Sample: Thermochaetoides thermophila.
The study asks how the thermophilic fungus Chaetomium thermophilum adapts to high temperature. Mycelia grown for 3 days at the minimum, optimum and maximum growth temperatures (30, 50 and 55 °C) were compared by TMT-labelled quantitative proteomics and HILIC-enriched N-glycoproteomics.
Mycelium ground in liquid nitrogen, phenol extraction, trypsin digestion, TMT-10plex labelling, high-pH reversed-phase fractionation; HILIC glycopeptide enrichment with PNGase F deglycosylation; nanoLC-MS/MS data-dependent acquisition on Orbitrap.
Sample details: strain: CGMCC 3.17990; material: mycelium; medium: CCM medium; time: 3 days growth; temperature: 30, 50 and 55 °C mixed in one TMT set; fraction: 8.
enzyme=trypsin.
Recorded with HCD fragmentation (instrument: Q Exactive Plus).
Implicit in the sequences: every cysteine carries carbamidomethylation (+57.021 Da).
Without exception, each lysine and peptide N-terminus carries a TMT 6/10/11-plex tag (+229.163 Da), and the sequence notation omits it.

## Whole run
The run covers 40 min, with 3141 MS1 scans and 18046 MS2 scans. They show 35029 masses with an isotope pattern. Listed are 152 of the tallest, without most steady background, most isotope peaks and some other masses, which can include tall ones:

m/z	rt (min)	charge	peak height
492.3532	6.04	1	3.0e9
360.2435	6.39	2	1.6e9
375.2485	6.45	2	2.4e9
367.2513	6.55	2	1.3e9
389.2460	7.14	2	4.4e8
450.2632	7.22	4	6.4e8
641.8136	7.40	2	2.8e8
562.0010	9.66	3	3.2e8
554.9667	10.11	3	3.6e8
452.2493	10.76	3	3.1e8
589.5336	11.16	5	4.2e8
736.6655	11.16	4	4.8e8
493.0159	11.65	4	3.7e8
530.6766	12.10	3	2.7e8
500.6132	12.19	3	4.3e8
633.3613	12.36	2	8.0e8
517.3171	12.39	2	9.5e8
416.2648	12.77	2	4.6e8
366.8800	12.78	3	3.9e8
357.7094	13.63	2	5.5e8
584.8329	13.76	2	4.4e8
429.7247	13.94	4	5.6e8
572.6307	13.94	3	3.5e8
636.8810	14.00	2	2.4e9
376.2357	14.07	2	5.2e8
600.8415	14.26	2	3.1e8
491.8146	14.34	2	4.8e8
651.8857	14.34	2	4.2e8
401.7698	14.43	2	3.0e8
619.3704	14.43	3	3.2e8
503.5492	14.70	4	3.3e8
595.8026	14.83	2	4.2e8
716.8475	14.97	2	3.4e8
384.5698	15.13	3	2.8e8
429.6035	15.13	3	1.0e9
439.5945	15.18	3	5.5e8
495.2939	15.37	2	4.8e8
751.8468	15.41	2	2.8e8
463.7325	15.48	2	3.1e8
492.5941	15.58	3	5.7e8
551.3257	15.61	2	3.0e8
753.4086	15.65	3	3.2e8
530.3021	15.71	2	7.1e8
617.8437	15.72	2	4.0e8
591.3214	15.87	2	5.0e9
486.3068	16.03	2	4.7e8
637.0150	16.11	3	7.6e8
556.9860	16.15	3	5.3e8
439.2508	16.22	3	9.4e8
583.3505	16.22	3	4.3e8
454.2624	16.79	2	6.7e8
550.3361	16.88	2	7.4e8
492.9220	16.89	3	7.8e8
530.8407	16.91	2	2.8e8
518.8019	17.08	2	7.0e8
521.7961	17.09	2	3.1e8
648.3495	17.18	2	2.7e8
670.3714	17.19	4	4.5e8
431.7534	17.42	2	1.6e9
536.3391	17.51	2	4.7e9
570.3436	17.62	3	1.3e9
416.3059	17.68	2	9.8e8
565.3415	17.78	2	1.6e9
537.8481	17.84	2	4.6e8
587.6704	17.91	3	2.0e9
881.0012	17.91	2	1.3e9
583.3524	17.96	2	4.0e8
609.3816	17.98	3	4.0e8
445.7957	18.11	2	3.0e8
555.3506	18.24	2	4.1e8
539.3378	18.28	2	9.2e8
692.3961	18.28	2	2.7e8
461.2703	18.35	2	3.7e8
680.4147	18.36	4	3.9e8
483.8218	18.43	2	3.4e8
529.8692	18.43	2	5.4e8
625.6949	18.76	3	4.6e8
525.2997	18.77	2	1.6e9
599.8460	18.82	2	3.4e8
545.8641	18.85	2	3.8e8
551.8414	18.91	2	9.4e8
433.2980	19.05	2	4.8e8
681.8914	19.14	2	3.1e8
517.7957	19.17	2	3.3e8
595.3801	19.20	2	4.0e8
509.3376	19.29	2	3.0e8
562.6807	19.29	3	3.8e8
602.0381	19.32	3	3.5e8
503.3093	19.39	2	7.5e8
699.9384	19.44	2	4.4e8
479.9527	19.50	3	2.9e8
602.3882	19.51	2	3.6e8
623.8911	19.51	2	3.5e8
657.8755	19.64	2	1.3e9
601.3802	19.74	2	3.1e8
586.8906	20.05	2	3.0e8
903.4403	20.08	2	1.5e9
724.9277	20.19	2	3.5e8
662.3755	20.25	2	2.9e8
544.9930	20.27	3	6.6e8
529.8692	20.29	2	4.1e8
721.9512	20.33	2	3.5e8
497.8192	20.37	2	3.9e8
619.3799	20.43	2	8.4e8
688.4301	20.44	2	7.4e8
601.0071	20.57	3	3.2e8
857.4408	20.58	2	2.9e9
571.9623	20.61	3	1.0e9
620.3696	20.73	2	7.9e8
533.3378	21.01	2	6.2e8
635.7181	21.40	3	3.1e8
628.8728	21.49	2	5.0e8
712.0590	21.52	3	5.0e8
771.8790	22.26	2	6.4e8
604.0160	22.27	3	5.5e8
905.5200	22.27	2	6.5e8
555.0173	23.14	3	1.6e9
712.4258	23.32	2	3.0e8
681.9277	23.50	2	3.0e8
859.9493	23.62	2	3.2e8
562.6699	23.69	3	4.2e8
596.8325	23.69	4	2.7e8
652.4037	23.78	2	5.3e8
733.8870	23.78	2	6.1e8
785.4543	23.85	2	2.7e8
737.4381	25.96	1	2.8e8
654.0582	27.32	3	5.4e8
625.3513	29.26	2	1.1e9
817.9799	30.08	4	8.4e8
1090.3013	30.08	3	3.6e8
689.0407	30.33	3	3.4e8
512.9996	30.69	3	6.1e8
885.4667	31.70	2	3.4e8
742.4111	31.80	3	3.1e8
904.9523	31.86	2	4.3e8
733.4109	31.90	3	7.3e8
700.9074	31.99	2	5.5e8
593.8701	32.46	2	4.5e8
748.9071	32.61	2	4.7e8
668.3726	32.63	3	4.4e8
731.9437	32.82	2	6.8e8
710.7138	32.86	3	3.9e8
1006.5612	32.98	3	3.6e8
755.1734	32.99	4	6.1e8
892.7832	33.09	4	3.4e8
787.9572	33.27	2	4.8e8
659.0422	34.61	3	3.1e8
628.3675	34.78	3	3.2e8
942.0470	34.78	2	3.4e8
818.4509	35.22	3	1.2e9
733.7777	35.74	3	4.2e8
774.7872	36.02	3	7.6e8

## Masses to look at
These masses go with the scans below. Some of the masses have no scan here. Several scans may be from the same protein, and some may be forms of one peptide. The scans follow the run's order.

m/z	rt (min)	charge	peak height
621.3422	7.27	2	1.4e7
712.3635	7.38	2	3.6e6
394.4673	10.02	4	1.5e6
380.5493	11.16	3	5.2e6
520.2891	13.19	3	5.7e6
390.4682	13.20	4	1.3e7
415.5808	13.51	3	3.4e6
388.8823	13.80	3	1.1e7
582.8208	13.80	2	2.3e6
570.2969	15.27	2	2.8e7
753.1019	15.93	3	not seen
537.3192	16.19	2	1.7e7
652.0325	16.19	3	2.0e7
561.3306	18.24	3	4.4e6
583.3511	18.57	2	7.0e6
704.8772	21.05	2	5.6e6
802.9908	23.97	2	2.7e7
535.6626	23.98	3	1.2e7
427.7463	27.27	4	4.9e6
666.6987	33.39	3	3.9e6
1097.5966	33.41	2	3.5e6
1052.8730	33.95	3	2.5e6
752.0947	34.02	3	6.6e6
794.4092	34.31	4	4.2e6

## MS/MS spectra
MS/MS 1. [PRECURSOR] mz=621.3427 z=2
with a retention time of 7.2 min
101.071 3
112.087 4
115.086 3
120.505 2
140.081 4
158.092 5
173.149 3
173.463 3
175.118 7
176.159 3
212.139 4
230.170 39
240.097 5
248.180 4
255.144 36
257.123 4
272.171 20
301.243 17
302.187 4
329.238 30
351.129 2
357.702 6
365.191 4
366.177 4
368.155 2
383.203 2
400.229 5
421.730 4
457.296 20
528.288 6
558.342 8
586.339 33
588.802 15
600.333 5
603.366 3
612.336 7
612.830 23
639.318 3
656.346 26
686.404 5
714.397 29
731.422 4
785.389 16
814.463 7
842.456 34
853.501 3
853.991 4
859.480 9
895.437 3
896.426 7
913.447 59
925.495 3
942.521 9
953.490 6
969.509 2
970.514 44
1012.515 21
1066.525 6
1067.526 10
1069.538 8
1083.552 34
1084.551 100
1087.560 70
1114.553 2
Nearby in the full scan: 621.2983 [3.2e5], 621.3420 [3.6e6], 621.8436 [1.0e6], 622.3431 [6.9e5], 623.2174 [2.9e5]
Peaks accounted for:
* 175.118 = y1
* 272.171 = y2
* 400.229 = y3
* 528.288 = y4
* 656.346 = y5
* 785.389 = y6
* 913.447 = y7
* 329.238 = b1
* 457.296 = b2
* 586.339 = b3
* 714.397 = b4
* 842.456 = b5
* 970.514 = b6
* 158.092 = y1-NH3
* 255.144 = y2-NH3
* 383.203 = y3-NH3
* 639.318 = y5-NH3
* 895.437 = y7-H2O
* 896.426 = y7-NH3
* 953.490 = b6-NH3
* 301.243 = a1
* 558.342 = a3
* 686.404 = a4
* 814.463 = a5
* 942.521 = a6
* 612.336 = precursor-H2O 2+
* 612.830 = precursor-NH3 2+
* 257.123 = int. QQ
* 101.071 = imm(Q)
* 112.087 = imm(R-NH3)
* 230.170 = tag ion
Putative peptide: VQEQQQPR
Posterior probability: 0.99
Source protein: Uncharacterized protein (CTHT_0004500, G0RXW2, Chaetomium thermophilum)

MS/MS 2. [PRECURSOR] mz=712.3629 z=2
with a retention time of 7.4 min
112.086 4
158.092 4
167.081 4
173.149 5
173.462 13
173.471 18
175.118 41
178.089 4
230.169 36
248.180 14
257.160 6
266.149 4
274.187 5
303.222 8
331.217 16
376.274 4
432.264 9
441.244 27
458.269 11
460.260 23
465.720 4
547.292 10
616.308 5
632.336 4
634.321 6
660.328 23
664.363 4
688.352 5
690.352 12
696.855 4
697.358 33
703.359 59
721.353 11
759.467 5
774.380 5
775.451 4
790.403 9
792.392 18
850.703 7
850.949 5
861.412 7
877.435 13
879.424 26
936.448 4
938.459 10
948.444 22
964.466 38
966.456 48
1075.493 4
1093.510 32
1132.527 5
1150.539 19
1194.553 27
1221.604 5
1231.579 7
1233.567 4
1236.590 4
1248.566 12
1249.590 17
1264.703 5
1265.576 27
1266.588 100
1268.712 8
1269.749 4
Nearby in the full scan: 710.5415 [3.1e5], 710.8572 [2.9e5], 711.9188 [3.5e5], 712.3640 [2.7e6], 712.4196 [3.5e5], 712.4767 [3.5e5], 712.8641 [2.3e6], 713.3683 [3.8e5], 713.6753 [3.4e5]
Peaks accounted for:
* 175.118 = y1
* 274.187 = y2
* 458.269 = y4
* 632.336 = y6
* 790.403 = y8
* 877.435 = y9
* 964.466 = y10
* 1093.510 = y11
* 331.217 = b1
* 460.260 = b2
* 547.292 = b3
* 634.321 = b4
* 721.353 = b5
* 792.392 = b6
* 879.424 = b7
* 966.456 = b8
* 1150.539 = b10
* 158.092 = y1-NH3
* 257.160 = y2-NH3
* 441.244 = y4-NH3
* 1075.493 = y11-H2O
* 616.308 = b4-H2O
* 774.380 = b6-H2O
* 861.412 = b7-H2O
* 948.444 = b8-H2O
* 1132.527 = b10-H2O
* 303.222 = a1
* 432.264 = a2
* 938.459 = a8
* 703.359 = precursor-H2O 2+
* 112.086 = imm(R-NH3)
* 230.169 = tag ion
Putative peptide: TESSSASSPSVR
Posterior probability: 0.99
Source protein: Zn(2)-C6 fungal-type domain-containing protein (CTHT_0055390, G0SC00, Chaetomium thermophilum)

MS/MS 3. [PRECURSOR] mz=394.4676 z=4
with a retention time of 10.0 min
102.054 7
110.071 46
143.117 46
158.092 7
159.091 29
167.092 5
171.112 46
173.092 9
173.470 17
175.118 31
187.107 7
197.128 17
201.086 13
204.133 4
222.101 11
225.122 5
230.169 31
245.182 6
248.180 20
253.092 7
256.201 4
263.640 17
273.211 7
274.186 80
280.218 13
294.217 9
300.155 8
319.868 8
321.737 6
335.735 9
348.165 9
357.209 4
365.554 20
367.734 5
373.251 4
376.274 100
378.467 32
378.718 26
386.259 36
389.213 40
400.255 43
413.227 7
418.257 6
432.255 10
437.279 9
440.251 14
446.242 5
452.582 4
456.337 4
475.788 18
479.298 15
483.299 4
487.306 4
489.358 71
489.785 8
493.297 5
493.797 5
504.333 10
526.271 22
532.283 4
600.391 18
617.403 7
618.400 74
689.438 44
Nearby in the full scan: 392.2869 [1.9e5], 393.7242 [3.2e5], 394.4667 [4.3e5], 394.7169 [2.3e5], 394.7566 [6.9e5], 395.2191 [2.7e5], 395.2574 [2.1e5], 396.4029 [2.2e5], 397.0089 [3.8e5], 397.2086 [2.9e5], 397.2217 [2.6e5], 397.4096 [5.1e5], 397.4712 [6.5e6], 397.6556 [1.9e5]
Peaks accounted for:
* 175.118 = y1
* 274.186 = y2
* 389.213 = y3
* 526.271 = y4
* 263.640 = y4 2+
* 294.217 = b1 2+
* 367.734 = b2 2+
* 432.255 = b3 2+
* 158.092 = y1-NH3
* 348.165 = y5-NH3 2+
* 378.467 = precursor-CH4SO 4+
* 102.054 = imm(E)
* 110.071 = imm(H)
* 159.091 = imm(W)
* 230.169 = tag ion
* 378.718 = precursor-CH4SO 4+ isotope
Putative peptide: KM(+15.99)EWHDVR
Posterior probability: 0.99
Source protein: ATP-dependent 6-phosphofructokinase (CTHT_0014530, G0S1R4, Chaetomium thermophilum)

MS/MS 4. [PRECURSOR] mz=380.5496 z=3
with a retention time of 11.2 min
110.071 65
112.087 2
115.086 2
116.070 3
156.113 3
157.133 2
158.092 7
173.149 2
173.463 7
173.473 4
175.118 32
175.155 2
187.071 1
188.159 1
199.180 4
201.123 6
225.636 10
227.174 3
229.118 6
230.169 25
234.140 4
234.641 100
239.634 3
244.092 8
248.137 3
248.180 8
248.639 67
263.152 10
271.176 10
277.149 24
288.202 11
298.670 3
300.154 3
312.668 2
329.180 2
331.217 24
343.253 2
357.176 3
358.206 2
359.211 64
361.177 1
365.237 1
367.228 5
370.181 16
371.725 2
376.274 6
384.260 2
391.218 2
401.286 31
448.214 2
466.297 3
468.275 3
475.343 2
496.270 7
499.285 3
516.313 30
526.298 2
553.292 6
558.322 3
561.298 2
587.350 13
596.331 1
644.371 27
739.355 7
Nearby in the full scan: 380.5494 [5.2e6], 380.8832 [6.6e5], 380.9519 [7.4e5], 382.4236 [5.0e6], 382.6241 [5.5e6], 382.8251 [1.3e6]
Peaks accounted for:
* 175.118 = y1
* 288.202 = y2
* 401.286 = y3
* 516.313 = y4
* 587.350 = y5
* 644.371 = y6
* 391.218 = y7 2+
* 359.211 = b1
* 496.270 = b2
* 248.639 = b2 2+
* 553.292 = b3
* 277.149 = b3 2+
* 312.668 = b4 2+
* 739.355 = b5
* 370.181 = b5 2+
* 158.092 = y1-NH3
* 271.176 = y2-NH3
* 384.260 = y3-NH3
* 499.285 = y4-NH3
* 239.634 = b2-H2O 2+
* 361.177 = b5-H2O 2+
* 331.217 = a1
* 468.275 = a2
* 187.071 = int. AD
* 199.180 = int. LL-CO
* 201.123 = int. DL-CO
* 227.174 = int. LL
* 229.118 = int. DL
* 244.092 = int. GAD
* 300.154 = int. ADL
* 357.176 = int. GADL
* 110.071 = imm(H)
* 112.087 = imm(R-NH3)
* 230.169 = tag ion
Putative peptide: EHGADLLR
Posterior probability: 0.99
Source protein: Dedicator of cytokinesis protein 1 (CTHT_0015580, G0S212, Chaetomium thermophilum)

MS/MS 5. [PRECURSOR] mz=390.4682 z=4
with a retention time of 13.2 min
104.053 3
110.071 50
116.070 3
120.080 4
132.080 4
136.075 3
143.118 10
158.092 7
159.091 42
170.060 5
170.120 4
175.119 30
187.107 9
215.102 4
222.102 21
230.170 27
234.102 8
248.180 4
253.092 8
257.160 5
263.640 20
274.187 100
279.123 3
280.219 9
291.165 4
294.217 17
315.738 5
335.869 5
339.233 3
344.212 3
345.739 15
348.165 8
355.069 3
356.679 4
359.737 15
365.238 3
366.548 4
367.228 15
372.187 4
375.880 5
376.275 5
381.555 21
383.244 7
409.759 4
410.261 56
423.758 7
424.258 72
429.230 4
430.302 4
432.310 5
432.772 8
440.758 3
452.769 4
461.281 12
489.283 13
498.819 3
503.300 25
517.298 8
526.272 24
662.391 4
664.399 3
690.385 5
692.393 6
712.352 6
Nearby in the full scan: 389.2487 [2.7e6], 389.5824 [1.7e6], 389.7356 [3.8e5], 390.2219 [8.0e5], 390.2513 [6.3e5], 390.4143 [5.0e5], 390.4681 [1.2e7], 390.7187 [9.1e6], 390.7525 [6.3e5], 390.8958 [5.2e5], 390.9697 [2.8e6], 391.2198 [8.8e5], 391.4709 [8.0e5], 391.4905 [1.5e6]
Relative to scan 3, this peptide measures about 16.00 Da lighter. Recurring here: that scan's b1 2+, y1, y2, y4 and y4 2+. Shifted by that mass, divided by the ion's charge: that scan's b2 2+ to 359.737, b3 2+ to 424.258.
Peaks accounted for:
* 175.119 = y1
* 274.187 = y2
* 526.272 = y4
* 263.640 = y4 2+
* 712.352 = y5
* 356.679 = y5 2+
* 294.217 = b1 2+
* 359.737 = b2 2+
* 424.258 = b3 2+
* 517.298 = b4 2+
* 429.230 = b6 3+
* 158.092 = y1-NH3
* 257.160 = y2-NH3
* 372.187 = y3-NH3
* 348.165 = y5-NH3 2+
* 187.107 = int. DV-CO
* 215.102 = int. DV
* 253.092 = int. HD
* 104.053 = imm(M)
* 110.071 = imm(H)
* 159.091 = imm(W)
* 230.170 = tag ion
Putative peptide: KMEWHDVR
Posterior probability: 0.99
Source protein: ATP-dependent 6-phosphofructokinase (CTHT_0014530, G0S1R4, Chaetomium thermophilum)

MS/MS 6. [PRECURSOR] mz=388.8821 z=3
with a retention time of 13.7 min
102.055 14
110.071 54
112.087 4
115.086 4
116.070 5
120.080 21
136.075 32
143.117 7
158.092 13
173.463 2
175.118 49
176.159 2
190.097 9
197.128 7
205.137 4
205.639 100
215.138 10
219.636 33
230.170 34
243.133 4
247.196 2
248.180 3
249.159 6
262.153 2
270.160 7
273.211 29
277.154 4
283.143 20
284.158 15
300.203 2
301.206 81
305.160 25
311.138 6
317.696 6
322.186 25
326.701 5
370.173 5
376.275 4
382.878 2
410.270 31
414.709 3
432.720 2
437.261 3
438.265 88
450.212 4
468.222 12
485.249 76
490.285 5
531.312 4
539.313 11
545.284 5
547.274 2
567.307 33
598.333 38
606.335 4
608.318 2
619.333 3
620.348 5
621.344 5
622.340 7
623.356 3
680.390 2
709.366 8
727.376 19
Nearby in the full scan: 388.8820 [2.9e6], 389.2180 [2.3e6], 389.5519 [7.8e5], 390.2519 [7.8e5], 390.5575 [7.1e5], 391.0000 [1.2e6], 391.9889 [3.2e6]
Peaks accounted for:
* 175.118 = y1
* 322.186 = y2
* 485.249 = y3
* 598.333 = y4
* 727.376 = y5
* 432.720 = y6 2+
* 301.206 = b1
* 438.265 = b2
* 219.636 = b2 2+
* 567.307 = b3
* 284.158 = b3 2+
* 680.390 = b4
* 158.092 = y1-NH3
* 305.160 = y2-NH3
* 468.222 = y3-NH3
* 709.366 = y5-H2O
* 273.211 = a1
* 410.270 = a2
* 539.313 = a3
* 382.878 = precursor-H2O 3+
* 215.138 = int. EI-CO
* 243.133 = int. EI
* 249.159 = int. IY-CO
* 277.154 = int. IY
* 283.143 = int. YF-CO
* 311.138 = int. YF
* 102.055 = imm(E)
* 110.071 = imm(H)
* 112.087 = imm(R-NH3)
* 120.080 = imm(F)
* 136.075 = imm(Y)
* 230.170 = tag ion
Putative peptide: AHEIYFR
Posterior probability: 0.99
Source protein: Uncharacterized protein (CTHT_0004500, G0RXW2, Chaetomium thermophilum)

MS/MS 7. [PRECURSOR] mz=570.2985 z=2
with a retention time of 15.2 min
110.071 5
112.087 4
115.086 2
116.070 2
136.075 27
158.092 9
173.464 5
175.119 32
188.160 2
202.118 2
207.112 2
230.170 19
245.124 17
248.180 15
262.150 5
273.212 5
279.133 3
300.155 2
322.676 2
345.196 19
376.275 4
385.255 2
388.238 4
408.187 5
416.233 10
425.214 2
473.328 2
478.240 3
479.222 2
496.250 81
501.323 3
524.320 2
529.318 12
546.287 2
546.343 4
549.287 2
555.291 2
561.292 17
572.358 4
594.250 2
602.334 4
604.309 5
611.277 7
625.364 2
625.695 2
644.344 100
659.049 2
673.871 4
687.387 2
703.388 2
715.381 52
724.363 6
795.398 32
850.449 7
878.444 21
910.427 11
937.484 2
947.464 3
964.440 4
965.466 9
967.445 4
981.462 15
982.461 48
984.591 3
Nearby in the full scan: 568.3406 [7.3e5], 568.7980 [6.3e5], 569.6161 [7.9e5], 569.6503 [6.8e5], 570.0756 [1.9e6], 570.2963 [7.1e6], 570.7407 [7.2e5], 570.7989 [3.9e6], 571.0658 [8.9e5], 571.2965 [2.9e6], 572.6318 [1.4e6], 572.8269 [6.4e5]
Peaks accounted for:
* 175.119 = y1
* 262.150 = y2
* 425.214 = y3
* 496.250 = y4
* 611.277 = y5
* 724.363 = y6
* 795.398 = y7
* 345.196 = b1
* 416.233 = b2
* 529.318 = b3
* 644.344 = b4
* 715.381 = b5
* 878.444 = b6
* 158.092 = y1-NH3
* 245.124 = y2-NH3
* 408.187 = y3-NH3
* 478.240 = y4-H2O
* 479.222 = y4-NH3
* 594.250 = y5-NH3
* 947.464 = b7-H2O
* 388.238 = a2
* 501.323 = a3
* 687.387 = a5
* 850.449 = a6
* 561.292 = precursor-H2O 2+
* 300.155 = int. ALD
* 112.087 = imm(R-NH3)
* 136.075 = imm(Y)
* 230.170 = tag ion
Putative peptide: DALDAYSR
Posterior probability: 0.99
Source protein: Uncharacterized protein (CTHT_0004500, G0RXW2, Chaetomium thermophilum)

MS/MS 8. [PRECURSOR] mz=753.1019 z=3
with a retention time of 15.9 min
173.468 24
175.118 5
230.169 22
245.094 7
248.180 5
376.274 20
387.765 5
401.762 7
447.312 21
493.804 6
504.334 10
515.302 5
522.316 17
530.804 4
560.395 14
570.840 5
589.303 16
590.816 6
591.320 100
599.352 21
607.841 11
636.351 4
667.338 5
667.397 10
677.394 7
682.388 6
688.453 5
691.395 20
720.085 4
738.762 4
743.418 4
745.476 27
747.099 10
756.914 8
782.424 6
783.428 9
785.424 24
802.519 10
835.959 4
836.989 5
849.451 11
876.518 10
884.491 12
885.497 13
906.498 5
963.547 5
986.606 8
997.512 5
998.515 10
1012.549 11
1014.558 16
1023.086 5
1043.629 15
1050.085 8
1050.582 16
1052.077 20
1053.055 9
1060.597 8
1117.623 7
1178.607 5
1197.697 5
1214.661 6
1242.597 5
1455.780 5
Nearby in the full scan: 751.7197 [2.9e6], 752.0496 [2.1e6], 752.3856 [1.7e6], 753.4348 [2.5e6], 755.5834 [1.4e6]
Peaks accounted for:
* 376.274 = y1
* 447.312 = y2
* 560.395 = y3
* 688.453 = y4
* 745.476 = y5
* 876.518 = y6
* 963.547 = y7
* 1060.597 = y8
* 530.804 = y8 2+
* 1117.623 = y9
* 607.841 = y10 2+
* 636.351 = y11 2+
* 1455.780 = y13
* 802.519 = b3
* 401.762 = b3 2+
* 986.606 = b5
* 493.804 = b5 2+
* 1043.629 = b6
* 522.316 = b6 2+
* 570.840 = b7 2+
* 1197.697 = b8
* 599.352 = b8 2+
* 691.395 = b10 2+
* 756.914 = b11 2+
* 785.424 = b12 2+
* 849.451 = b13 2+
* 682.388 = b10-H2O 2+
* 747.099 = precursor-H2O 3+
* 230.169 = tag ion
Putative peptide: KNTPSGPGPSMGQLAK
Posterior probability: 0.99
Source protein: ENTH domain-containing protein (CTHT_0055380, G0SBZ9, Chaetomium thermophilum)
Probable co-eluting peptide: EETPVVQPM(+15.99)SQDYGAK/3 at m/z 751.72, with y3 504.334, b3 589.303, y4 667.397, y5 782.424, b6 884.491, y7 997.512, b7 1012.549

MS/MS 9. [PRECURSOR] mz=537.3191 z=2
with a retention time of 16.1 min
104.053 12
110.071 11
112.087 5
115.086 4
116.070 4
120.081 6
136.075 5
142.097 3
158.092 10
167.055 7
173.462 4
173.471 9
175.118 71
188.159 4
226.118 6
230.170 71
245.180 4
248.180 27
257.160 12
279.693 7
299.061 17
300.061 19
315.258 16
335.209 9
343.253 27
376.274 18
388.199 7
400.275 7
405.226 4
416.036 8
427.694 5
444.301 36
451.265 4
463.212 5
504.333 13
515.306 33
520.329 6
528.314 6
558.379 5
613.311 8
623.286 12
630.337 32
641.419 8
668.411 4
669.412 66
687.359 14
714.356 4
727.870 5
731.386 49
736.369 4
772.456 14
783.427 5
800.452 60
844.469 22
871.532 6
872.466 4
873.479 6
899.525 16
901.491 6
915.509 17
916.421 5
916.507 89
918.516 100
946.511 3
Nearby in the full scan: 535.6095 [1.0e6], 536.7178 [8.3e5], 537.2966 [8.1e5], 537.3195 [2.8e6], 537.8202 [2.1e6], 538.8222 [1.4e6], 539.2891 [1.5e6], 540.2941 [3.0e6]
Peaks accounted for:
* 175.118 = y1
* 405.226 = y3
* 630.337 = y5
* 731.386 = y6
* 343.253 = b1
* 444.301 = b2
* 669.412 = b4
* 800.452 = b5
* 899.525 = b6
* 158.092 = y1-NH3
* 257.160 = y2-NH3
* 388.199 = y3-NH3
* 613.311 = y5-NH3
* 714.356 = y6-NH3
* 783.427 = b5-NH3
* 315.258 = a1
* 641.419 = a4
* 772.456 = a5
* 528.314 = precursor-H2O 2+
* 226.118 = int. PQ
* 104.053 = imm(M)
* 112.087 = imm(R-NH3)
* 230.170 = tag ion
Putative peptide: ITPQMVR
Posterior probability: 0.95
Source protein: ATP-dependent 6-phosphofructokinase (CTHT_0014530, G0S1R4, Chaetomium thermophilum)

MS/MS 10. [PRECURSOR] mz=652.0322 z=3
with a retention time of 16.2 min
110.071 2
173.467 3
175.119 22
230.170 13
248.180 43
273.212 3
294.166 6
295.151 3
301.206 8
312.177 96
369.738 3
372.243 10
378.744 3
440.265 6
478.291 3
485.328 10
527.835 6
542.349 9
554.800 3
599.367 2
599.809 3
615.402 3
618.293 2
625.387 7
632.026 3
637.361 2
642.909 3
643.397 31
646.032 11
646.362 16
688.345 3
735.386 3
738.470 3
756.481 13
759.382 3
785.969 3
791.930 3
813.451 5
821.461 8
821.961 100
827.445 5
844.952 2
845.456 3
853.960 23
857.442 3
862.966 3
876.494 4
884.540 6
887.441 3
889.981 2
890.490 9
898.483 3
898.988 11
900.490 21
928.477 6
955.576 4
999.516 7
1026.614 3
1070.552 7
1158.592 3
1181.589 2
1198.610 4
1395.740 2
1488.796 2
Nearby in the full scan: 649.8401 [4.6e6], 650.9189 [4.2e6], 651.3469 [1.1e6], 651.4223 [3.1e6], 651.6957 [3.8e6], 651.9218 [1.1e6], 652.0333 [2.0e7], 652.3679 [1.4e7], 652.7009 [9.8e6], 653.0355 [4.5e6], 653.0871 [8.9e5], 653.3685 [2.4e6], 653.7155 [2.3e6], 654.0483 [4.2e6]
Peaks accounted for: -
Putative peptide: none found

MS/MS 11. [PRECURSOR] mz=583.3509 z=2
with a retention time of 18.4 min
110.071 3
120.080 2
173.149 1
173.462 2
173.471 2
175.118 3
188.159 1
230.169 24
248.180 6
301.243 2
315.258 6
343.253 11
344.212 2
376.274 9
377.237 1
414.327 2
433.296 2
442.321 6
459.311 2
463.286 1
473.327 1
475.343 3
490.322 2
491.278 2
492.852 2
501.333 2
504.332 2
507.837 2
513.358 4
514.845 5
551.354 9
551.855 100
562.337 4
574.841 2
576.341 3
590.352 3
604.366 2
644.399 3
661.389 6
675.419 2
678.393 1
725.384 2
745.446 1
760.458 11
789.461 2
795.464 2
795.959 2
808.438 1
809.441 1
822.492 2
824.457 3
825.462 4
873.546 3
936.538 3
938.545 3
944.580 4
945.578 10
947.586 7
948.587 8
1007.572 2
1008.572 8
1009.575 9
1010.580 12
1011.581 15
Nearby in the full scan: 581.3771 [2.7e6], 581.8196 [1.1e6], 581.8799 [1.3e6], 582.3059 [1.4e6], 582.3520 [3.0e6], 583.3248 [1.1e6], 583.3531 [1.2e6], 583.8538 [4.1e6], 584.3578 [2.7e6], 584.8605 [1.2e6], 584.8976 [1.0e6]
Peaks accounted for:
* 376.274 = y1
* 433.296 = y2
* 504.332 = y3
* 789.461 = y6
* 377.237 = b1
* 490.322 = b2
* 574.841 = precursor-NH3 2+
* 120.080 = imm(F)
* 230.169 = tag ion
Putative peptide: FLGDAGK
Posterior probability: 0.60
Source protein: biotin synthase (CTHT_0019570, G0S341, Chaetomium thermophilum), if the peptide is right

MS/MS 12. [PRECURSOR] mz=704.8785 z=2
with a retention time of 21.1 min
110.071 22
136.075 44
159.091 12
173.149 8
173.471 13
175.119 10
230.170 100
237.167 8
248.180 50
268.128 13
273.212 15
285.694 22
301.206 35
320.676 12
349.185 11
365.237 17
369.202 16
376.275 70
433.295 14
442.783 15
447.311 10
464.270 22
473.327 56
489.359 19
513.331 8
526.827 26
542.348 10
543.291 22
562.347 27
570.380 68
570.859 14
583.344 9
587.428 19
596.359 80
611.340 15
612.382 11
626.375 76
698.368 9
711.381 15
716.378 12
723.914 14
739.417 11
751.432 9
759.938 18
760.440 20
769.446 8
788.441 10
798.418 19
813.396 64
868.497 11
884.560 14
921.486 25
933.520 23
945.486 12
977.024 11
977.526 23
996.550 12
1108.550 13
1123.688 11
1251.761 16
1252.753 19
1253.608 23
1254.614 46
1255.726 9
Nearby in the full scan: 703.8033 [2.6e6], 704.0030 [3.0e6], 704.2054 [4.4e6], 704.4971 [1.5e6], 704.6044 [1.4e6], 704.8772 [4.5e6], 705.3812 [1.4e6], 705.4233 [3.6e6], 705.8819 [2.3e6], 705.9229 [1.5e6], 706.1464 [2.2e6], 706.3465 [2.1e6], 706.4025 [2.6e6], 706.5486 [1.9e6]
Peaks accounted for:
* 376.275 = y1
* 433.295 = y2
* 596.359 = y3
* 711.381 = y4
* 798.418 = y5
* 945.486 = y6
* 1108.550 = y7
* 301.206 = b1
* 464.270 = b2
* 611.340 = b3
* 698.368 = b4
* 813.396 = b5
* 273.212 = a1
* 583.344 = a3
* 136.075 = imm(Y)
* 230.170 = tag ion
Putative peptide: AYFSN(+0.98)YGK
Posterior probability: 0.99
Source protein: Serine-type endopeptidase-like protein (CTHT_0008160, G0RZZ4, Chaetomium thermophilum)

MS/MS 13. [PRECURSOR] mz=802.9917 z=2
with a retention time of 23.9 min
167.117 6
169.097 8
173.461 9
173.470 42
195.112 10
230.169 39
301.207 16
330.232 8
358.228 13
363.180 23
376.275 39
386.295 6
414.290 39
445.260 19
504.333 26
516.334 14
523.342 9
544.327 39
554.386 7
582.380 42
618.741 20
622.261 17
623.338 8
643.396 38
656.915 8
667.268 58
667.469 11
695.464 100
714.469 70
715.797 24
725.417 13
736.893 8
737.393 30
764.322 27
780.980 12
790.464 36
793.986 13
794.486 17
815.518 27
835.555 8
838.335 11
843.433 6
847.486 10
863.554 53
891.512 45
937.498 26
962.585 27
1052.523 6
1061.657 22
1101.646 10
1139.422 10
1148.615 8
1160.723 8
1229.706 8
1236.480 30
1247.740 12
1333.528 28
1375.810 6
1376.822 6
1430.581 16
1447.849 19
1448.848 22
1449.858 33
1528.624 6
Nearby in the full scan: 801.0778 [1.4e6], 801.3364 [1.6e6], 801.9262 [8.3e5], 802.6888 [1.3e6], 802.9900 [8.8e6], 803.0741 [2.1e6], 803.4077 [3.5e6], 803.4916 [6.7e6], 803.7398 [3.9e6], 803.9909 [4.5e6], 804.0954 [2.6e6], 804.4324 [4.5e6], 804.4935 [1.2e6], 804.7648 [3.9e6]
Peaks accounted for:
* 376.275 = y1
* 504.333 = y2
* 714.469 = y4
* 815.518 = y5
* 962.585 = y6
* 1061.657 = y7
* 1160.723 = y8
* 358.228 = b2
* 445.260 = b3
* 544.327 = b4
* 643.396 = b5
* 790.464 = b6
* 891.512 = b7
* 1101.646 = b9
* 1229.706 = b10
* 330.232 = a2
* 516.334 = a4
* 793.986 = precursor-H2O 2+
* 230.169 = tag ion
* 794.486 = precursor-H2O 2+ isotope
Putative peptide: GASVVFTPIQK
Posterior probability: 0.99
Source protein: ATP-dependent 6-phosphofructokinase (CTHT_0014530, G0S1R4, Chaetomium thermophilum)

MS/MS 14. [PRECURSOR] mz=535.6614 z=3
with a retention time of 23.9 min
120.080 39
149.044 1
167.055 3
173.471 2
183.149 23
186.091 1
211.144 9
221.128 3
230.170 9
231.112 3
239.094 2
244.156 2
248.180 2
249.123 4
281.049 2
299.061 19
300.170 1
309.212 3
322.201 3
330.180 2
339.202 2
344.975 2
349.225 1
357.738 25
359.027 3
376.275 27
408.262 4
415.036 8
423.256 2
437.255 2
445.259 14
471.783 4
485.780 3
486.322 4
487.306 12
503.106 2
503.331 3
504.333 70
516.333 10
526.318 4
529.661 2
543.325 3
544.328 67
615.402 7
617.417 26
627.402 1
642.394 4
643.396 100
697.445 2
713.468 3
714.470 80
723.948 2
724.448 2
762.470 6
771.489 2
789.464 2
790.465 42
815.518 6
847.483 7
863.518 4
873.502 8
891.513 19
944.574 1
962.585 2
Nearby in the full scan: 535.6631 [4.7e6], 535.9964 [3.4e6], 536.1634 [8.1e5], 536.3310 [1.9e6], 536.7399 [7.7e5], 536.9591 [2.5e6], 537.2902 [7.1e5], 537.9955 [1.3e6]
The same neutral mass as scan 13, at another charge and at about the same time. Shared peaks include scan 13's b5, b6, b7, y1, y2, y4, y5 and y6.
Peaks accounted for:
* 376.275 = y1
* 504.333 = y2
* 617.417 = y3
* 309.212 = y3 2+
* 714.470 = y4
* 357.738 = y4 2+
* 815.518 = y5
* 408.262 = y5 2+
* 962.585 = y6
* 445.259 = b3
* 544.328 = b4
* 643.396 = b5
* 790.465 = b6
* 891.513 = b7
* 486.322 = y2-H2O
* 487.306 = y2-NH3
* 244.156 = y2-NH3 2+
* 697.445 = y4-NH3
* 349.225 = y4-NH3 2+
* 944.574 = y6-H2O
* 526.318 = b4-H2O
* 873.502 = b7-H2O
* 516.333 = a4
* 615.402 = a5
* 762.470 = a6
* 863.518 = a7
* 529.661 = precursor-H2O 3+
* 183.149 = int. PI-CO
* 211.144 = int. PI
* 221.128 = int. FT-CO
* 231.112 = int. FT-H2O
* 249.123 = int. FT
* 339.202 = int. PIQ
* 120.080 = imm(F)
* 230.170 = tag ion
Putative peptide: GASVVFTPIQK
Posterior probability: 0.99
Source protein: ATP-dependent 6-phosphofructokinase (CTHT_0014530, G0S1R4, Chaetomium thermophilum)

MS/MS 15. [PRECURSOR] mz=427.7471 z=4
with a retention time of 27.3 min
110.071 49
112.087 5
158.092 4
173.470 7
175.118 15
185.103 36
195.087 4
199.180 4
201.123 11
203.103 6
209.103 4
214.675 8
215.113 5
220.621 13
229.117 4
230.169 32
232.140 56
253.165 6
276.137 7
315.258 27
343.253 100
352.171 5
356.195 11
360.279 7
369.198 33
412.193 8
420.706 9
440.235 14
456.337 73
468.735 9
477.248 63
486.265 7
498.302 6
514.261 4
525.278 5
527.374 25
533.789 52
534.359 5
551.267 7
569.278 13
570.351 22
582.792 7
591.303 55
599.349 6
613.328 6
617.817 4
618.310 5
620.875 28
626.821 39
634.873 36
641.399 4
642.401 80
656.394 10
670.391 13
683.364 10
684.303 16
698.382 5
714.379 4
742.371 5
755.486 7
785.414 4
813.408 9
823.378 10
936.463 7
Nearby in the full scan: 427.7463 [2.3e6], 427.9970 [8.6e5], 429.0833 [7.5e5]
Peaks accounted for:
* 175.118 = y1
* 232.140 = y2
* 369.198 = y3
* 185.103 = y3 2+
* 440.235 = y4
* 220.621 = y4 2+
* 569.278 = y5
* 684.303 = y6
* 420.706 = y7 2+
* 477.248 = y8 2+
* 533.789 = y9 2+
* 356.195 = y9 3+
* 591.303 = y10 2+
* 626.821 = y11 2+
* 683.364 = y12 2+
* 343.253 = b1
* 456.337 = b2
* 527.374 = b3
* 642.401 = b4
* 755.486 = b5
* 570.351 = b8 2+
* 634.873 = b9 2+
* 670.391 = b10 2+
* 158.092 = y1-NH3
* 215.113 = y2-NH3
* 352.171 = y3-NH3
* 551.267 = y5-H2O
* 276.137 = y5-H2O 2+
* 823.378 = y7-NH3
* 412.193 = y7-NH3 2+
* 936.463 = y8-NH3
* 468.735 = y8-NH3 2+
* 525.278 = y9-NH3 2+
* 582.792 = y10-NH3 2+
* 617.817 = y11-H2O 2+
* 618.310 = y11-NH3 2+
* 315.258 = a1
* 195.087 = int. HG
* 201.123 = int. DI-CO
* 209.103 = int. AH
* 229.117 = int. DI
* 498.302 = int. DILR
* 514.261 = int. LRDE
* 110.071 = imm(H)
* 112.087 = imm(R-NH3)
* 230.169 = tag ion
Putative peptide: LIADILRDEAHGR
Posterior probability: 0.99
Source protein: ATP-dependent 6-phosphofructokinase (CTHT_0014530, G0S1R4, Chaetomium thermophilum)

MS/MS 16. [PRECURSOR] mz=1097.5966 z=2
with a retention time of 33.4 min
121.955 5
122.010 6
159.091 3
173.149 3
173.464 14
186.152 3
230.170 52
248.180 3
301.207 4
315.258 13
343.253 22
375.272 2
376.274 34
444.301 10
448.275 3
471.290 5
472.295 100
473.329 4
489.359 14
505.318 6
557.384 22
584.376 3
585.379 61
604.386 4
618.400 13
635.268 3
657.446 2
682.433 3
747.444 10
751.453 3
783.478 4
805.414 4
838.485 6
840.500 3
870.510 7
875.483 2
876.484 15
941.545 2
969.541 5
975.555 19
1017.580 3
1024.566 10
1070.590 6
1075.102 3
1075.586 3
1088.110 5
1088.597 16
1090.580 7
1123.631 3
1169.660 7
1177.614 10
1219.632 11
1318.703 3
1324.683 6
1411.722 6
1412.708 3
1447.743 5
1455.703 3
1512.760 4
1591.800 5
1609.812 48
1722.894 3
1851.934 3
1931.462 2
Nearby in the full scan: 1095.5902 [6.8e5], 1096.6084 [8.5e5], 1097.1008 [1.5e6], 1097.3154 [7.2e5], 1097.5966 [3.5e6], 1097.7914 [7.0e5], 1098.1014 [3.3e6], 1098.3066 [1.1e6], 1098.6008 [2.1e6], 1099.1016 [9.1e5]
Peaks accounted for:
* 376.274 = y1
* 489.359 = y2
* 618.400 = y3
* 747.444 = y4
* 876.484 = y5
* 975.555 = y6
* 1090.580 = y7
* 1177.614 = y8
* 1324.683 = y9
* 1411.722 = y10
* 1512.760 = y11
* 1609.812 = y12
* 805.414 = y12 2+
* 1722.894 = y13
* 1851.934 = y14
* 343.253 = b1
* 472.295 = b2
* 585.379 = b3
* 682.433 = b4
* 783.478 = b5
* 870.510 = b6
* 1017.580 = b7
* 1219.632 = b9
* 1318.703 = b10
* 1447.743 = b11
* 1591.800 = y12-H2O
* 315.258 = a1
* 444.301 = a2
* 557.384 = a3
* 1088.597 = precursor-H2O 2+
* 635.268 = int. PTSFSD
* 230.170 = tag ion
Putative peptide: IEIPTSFSDVEEELK
Posterior probability: 0.99
Source protein: Serine-type endopeptidase-like protein (CTHT_0008160, G0RZZ4, Chaetomium thermophilum)

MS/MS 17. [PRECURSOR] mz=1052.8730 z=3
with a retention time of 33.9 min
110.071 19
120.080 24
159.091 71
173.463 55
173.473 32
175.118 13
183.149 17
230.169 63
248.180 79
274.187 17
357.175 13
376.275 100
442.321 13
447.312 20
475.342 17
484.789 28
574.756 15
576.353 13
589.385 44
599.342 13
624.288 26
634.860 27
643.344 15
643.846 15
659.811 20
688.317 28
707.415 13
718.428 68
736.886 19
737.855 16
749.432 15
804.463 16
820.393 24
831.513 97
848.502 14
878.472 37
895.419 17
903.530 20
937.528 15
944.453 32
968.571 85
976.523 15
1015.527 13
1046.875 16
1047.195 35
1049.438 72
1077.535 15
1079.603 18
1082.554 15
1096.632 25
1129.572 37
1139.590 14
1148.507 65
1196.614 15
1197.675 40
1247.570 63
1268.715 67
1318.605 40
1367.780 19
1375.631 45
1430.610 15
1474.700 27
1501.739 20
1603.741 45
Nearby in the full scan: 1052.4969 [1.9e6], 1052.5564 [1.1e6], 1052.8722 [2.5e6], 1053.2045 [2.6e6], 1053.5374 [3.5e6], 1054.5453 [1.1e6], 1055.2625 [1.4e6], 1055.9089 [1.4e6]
Peaks accounted for:
* 376.275 = y1
* 475.342 = y2
* 589.385 = y3
* 718.428 = y4
* 831.513 = y5
* 968.571 = y6
* 484.789 = y6 2+
* 1096.632 = y7
* 1197.675 = y8
* 599.342 = y8 2+
* 1268.715 = y9
* 634.860 = y9 2+
* 1367.780 = y10
* 1049.438 = b9
* 1148.507 = b10
* 1247.570 = b11
* 1318.605 = b12
* 1375.631 = b13
* 1474.700 = b14
* 1603.741 = b15
* 1079.603 = y7-NH3
* 1046.875 = precursor-H2O 3+
* 1047.195 = precursor-NH3 3+
* 357.175 = int. LEN
* 110.071 = imm(H)
* 159.091 = imm(W)
* 230.169 = tag ion
Putative peptide: SN(-17.03)GSGTMSDVVAGVEWVATQHLENVK
Posterior probability: 0.60
Source protein: Serine-type endopeptidase-like protein (CTHT_0008160, G0RZZ4, Chaetomium thermophilum), if the peptide is right

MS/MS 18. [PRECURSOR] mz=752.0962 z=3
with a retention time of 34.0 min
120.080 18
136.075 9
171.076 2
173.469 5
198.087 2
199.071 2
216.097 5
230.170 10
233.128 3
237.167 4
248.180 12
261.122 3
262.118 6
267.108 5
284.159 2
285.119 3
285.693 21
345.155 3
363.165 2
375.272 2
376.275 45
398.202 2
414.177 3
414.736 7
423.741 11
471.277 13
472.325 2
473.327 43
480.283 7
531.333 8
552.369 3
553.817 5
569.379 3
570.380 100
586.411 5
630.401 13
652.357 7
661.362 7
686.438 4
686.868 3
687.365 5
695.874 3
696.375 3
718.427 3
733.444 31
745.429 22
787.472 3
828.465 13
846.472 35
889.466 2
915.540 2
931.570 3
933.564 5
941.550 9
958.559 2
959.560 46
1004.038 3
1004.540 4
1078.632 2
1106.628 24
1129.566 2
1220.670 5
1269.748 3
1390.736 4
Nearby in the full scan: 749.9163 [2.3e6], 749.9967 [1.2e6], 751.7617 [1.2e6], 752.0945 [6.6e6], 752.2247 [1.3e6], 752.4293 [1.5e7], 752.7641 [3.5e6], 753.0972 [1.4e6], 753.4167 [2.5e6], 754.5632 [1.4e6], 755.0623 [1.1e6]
Peaks accounted for: -
Putative peptide: unidentified

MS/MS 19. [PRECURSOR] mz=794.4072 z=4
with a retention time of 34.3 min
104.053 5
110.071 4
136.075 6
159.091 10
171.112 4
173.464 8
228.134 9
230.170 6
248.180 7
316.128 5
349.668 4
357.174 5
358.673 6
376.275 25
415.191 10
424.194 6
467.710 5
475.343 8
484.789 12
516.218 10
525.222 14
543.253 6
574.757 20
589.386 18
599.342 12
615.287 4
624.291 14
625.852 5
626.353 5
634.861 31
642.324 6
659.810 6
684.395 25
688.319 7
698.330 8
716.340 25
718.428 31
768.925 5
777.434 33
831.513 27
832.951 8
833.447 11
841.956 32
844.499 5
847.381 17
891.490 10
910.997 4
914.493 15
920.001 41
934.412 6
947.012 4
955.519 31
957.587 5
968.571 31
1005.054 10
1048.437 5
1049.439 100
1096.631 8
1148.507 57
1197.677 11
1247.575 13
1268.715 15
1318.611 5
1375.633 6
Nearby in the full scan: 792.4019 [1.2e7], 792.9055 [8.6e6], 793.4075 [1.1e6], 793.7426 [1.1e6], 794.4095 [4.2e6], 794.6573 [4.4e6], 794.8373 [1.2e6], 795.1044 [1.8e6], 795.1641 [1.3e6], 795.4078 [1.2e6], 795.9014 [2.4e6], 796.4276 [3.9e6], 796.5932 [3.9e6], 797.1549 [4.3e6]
Peaks accounted for:
* 376.275 = y1
* 475.343 = y2
* 589.386 = y3
* 718.428 = y4
* 831.513 = y5
* 968.571 = y6
* 484.789 = y6 2+
* 1096.631 = y7
* 1197.677 = y8
* 599.342 = y8 2+
* 1268.715 = y9
* 634.861 = y9 2+
* 684.395 = y10 2+
* 777.434 = y11 2+
* 841.956 = y12 2+
* 891.490 = y13 2+
* 920.001 = y14 2+
* 955.519 = y15 2+
* 1005.054 = y16 2+
* 625.852 = y9-H2O 2+
* 626.353 = y9-NH3 2+
* 768.925 = y11-NH3 2+
* 832.951 = y12-H2O 2+
* 833.447 = y12-NH3 2+
* 910.997 = y14-H2O 2+
* 947.012 = y15-NH3 2+
* 615.287 = b5-H2O
* 716.340 = b6-H2O
* 847.381 = b7-H2O
* 934.412 = b8-H2O
* 1049.439 = b9-H2O
* 1148.507 = b10-H2O
* 1247.575 = b11-H2O
* 1318.611 = b12-H2O
* 1375.633 = b13-H2O
* 171.112 = int. VA
* 228.134 = int. VAG
* 316.128 = int. EW
* 357.174 = int. LEN
* 104.053 = imm(M)
* 110.071 = imm(H)
* 159.091 = imm(W)
* 230.170 = tag ion
Putative peptide: SN(+0.98)GSGTMSDVVAGVEWVATQHLENVK
Posterior probability: 0.90
Source protein: Serine-type endopeptidase-like protein (CTHT_0008160, G0RZZ4, Chaetomium thermophilum)

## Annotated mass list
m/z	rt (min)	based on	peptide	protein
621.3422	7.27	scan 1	VQEQQQPR	Uncharacterized protein (G0RXW2)
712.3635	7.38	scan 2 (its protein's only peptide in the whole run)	TESSSASSPSVR	Zn(2)-C6 fungal-type domain-containing protein (G0SC00) (rests on one peptide)
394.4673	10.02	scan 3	KM(+15.99)EWHDVR	ATP-dependent 6-phosphofructokinase (G0S1R4)
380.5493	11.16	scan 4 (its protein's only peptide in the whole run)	EHGADLLR	Dedicator of cytokinesis protein 1 (G0S212) (rests on one peptide)
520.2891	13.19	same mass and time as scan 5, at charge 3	KMEWHDVR	ATP-dependent 6-phosphofructokinase (G0S1R4)
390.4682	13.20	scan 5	KMEWHDVR	ATP-dependent 6-phosphofructokinase (G0S1R4)
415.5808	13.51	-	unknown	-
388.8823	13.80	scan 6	AHEIYFR	Uncharacterized protein (G0RXW2)
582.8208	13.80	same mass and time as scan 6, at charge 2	AHEIYFR	Uncharacterized protein (G0RXW2)
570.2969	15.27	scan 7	DALDAYSR	Uncharacterized protein (G0RXW2)
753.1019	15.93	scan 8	KNTPSGPGPSMGQLAK	ENTH domain-containing protein (G0SBZ9)
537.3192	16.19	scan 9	ITPQMVR	ATP-dependent 6-phosphofructokinase (G0S1R4)
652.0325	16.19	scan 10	unknown	-
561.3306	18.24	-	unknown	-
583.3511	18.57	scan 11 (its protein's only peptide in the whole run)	FLGDAGK (uncertain)	biotin synthase (G0S341), if the peptide is right (rests on one peptide)
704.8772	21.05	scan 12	AYFSN(+0.98)YGK	Serine-type endopeptidase-like protein (G0RZZ4)
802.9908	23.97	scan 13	GASVVFTPIQK	ATP-dependent 6-phosphofructokinase (G0S1R4)
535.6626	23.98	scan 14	GASVVFTPIQK	ATP-dependent 6-phosphofructokinase (G0S1R4)
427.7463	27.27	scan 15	LIADILRDEAHGR	ATP-dependent 6-phosphofructokinase (G0S1R4)
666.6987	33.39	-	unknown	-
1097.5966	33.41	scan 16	IEIPTSFSDVEEELK	Serine-type endopeptidase-like protein (G0RZZ4)
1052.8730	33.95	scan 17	SN(-17.03)GSGTMSDVVAGVEWVATQHLENVK (uncertain)	Serine-type endopeptidase-like protein (G0RZZ4), if the peptide is right
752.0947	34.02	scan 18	unknown	-
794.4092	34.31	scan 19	SN(+0.98)GSGTMSDVVAGVEWVATQHLENVK	Serine-type endopeptidase-like protein (G0RZZ4)

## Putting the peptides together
- Scans 1, 6 and 7: 3 peptides of Uncharacterized protein (CTHT_0004500, G0RXW2, Chaetomium thermophilum). These scans cover residues 182-188, 344-351 and 518-525 of its 896 residues.
- Scans 3, 5, 9, 13, 14 and 15: 4 peptides of ATP-dependent 6-phosphofructokinase (CTHT_0014530, G0S1R4, Chaetomium thermophilum). These scans cover residues 207-214, 414-420, 797-809 and 870-880 of its 936 residues.
- Scans 12, 16 and 19: 3 peptides of Serine-type endopeptidase-like protein (CTHT_0008160, G0RZZ4, Chaetomium thermophilum). These scans cover residues 252-277, 353-360 and 477-491 of its 532 residues. Scan 17 may belong here too.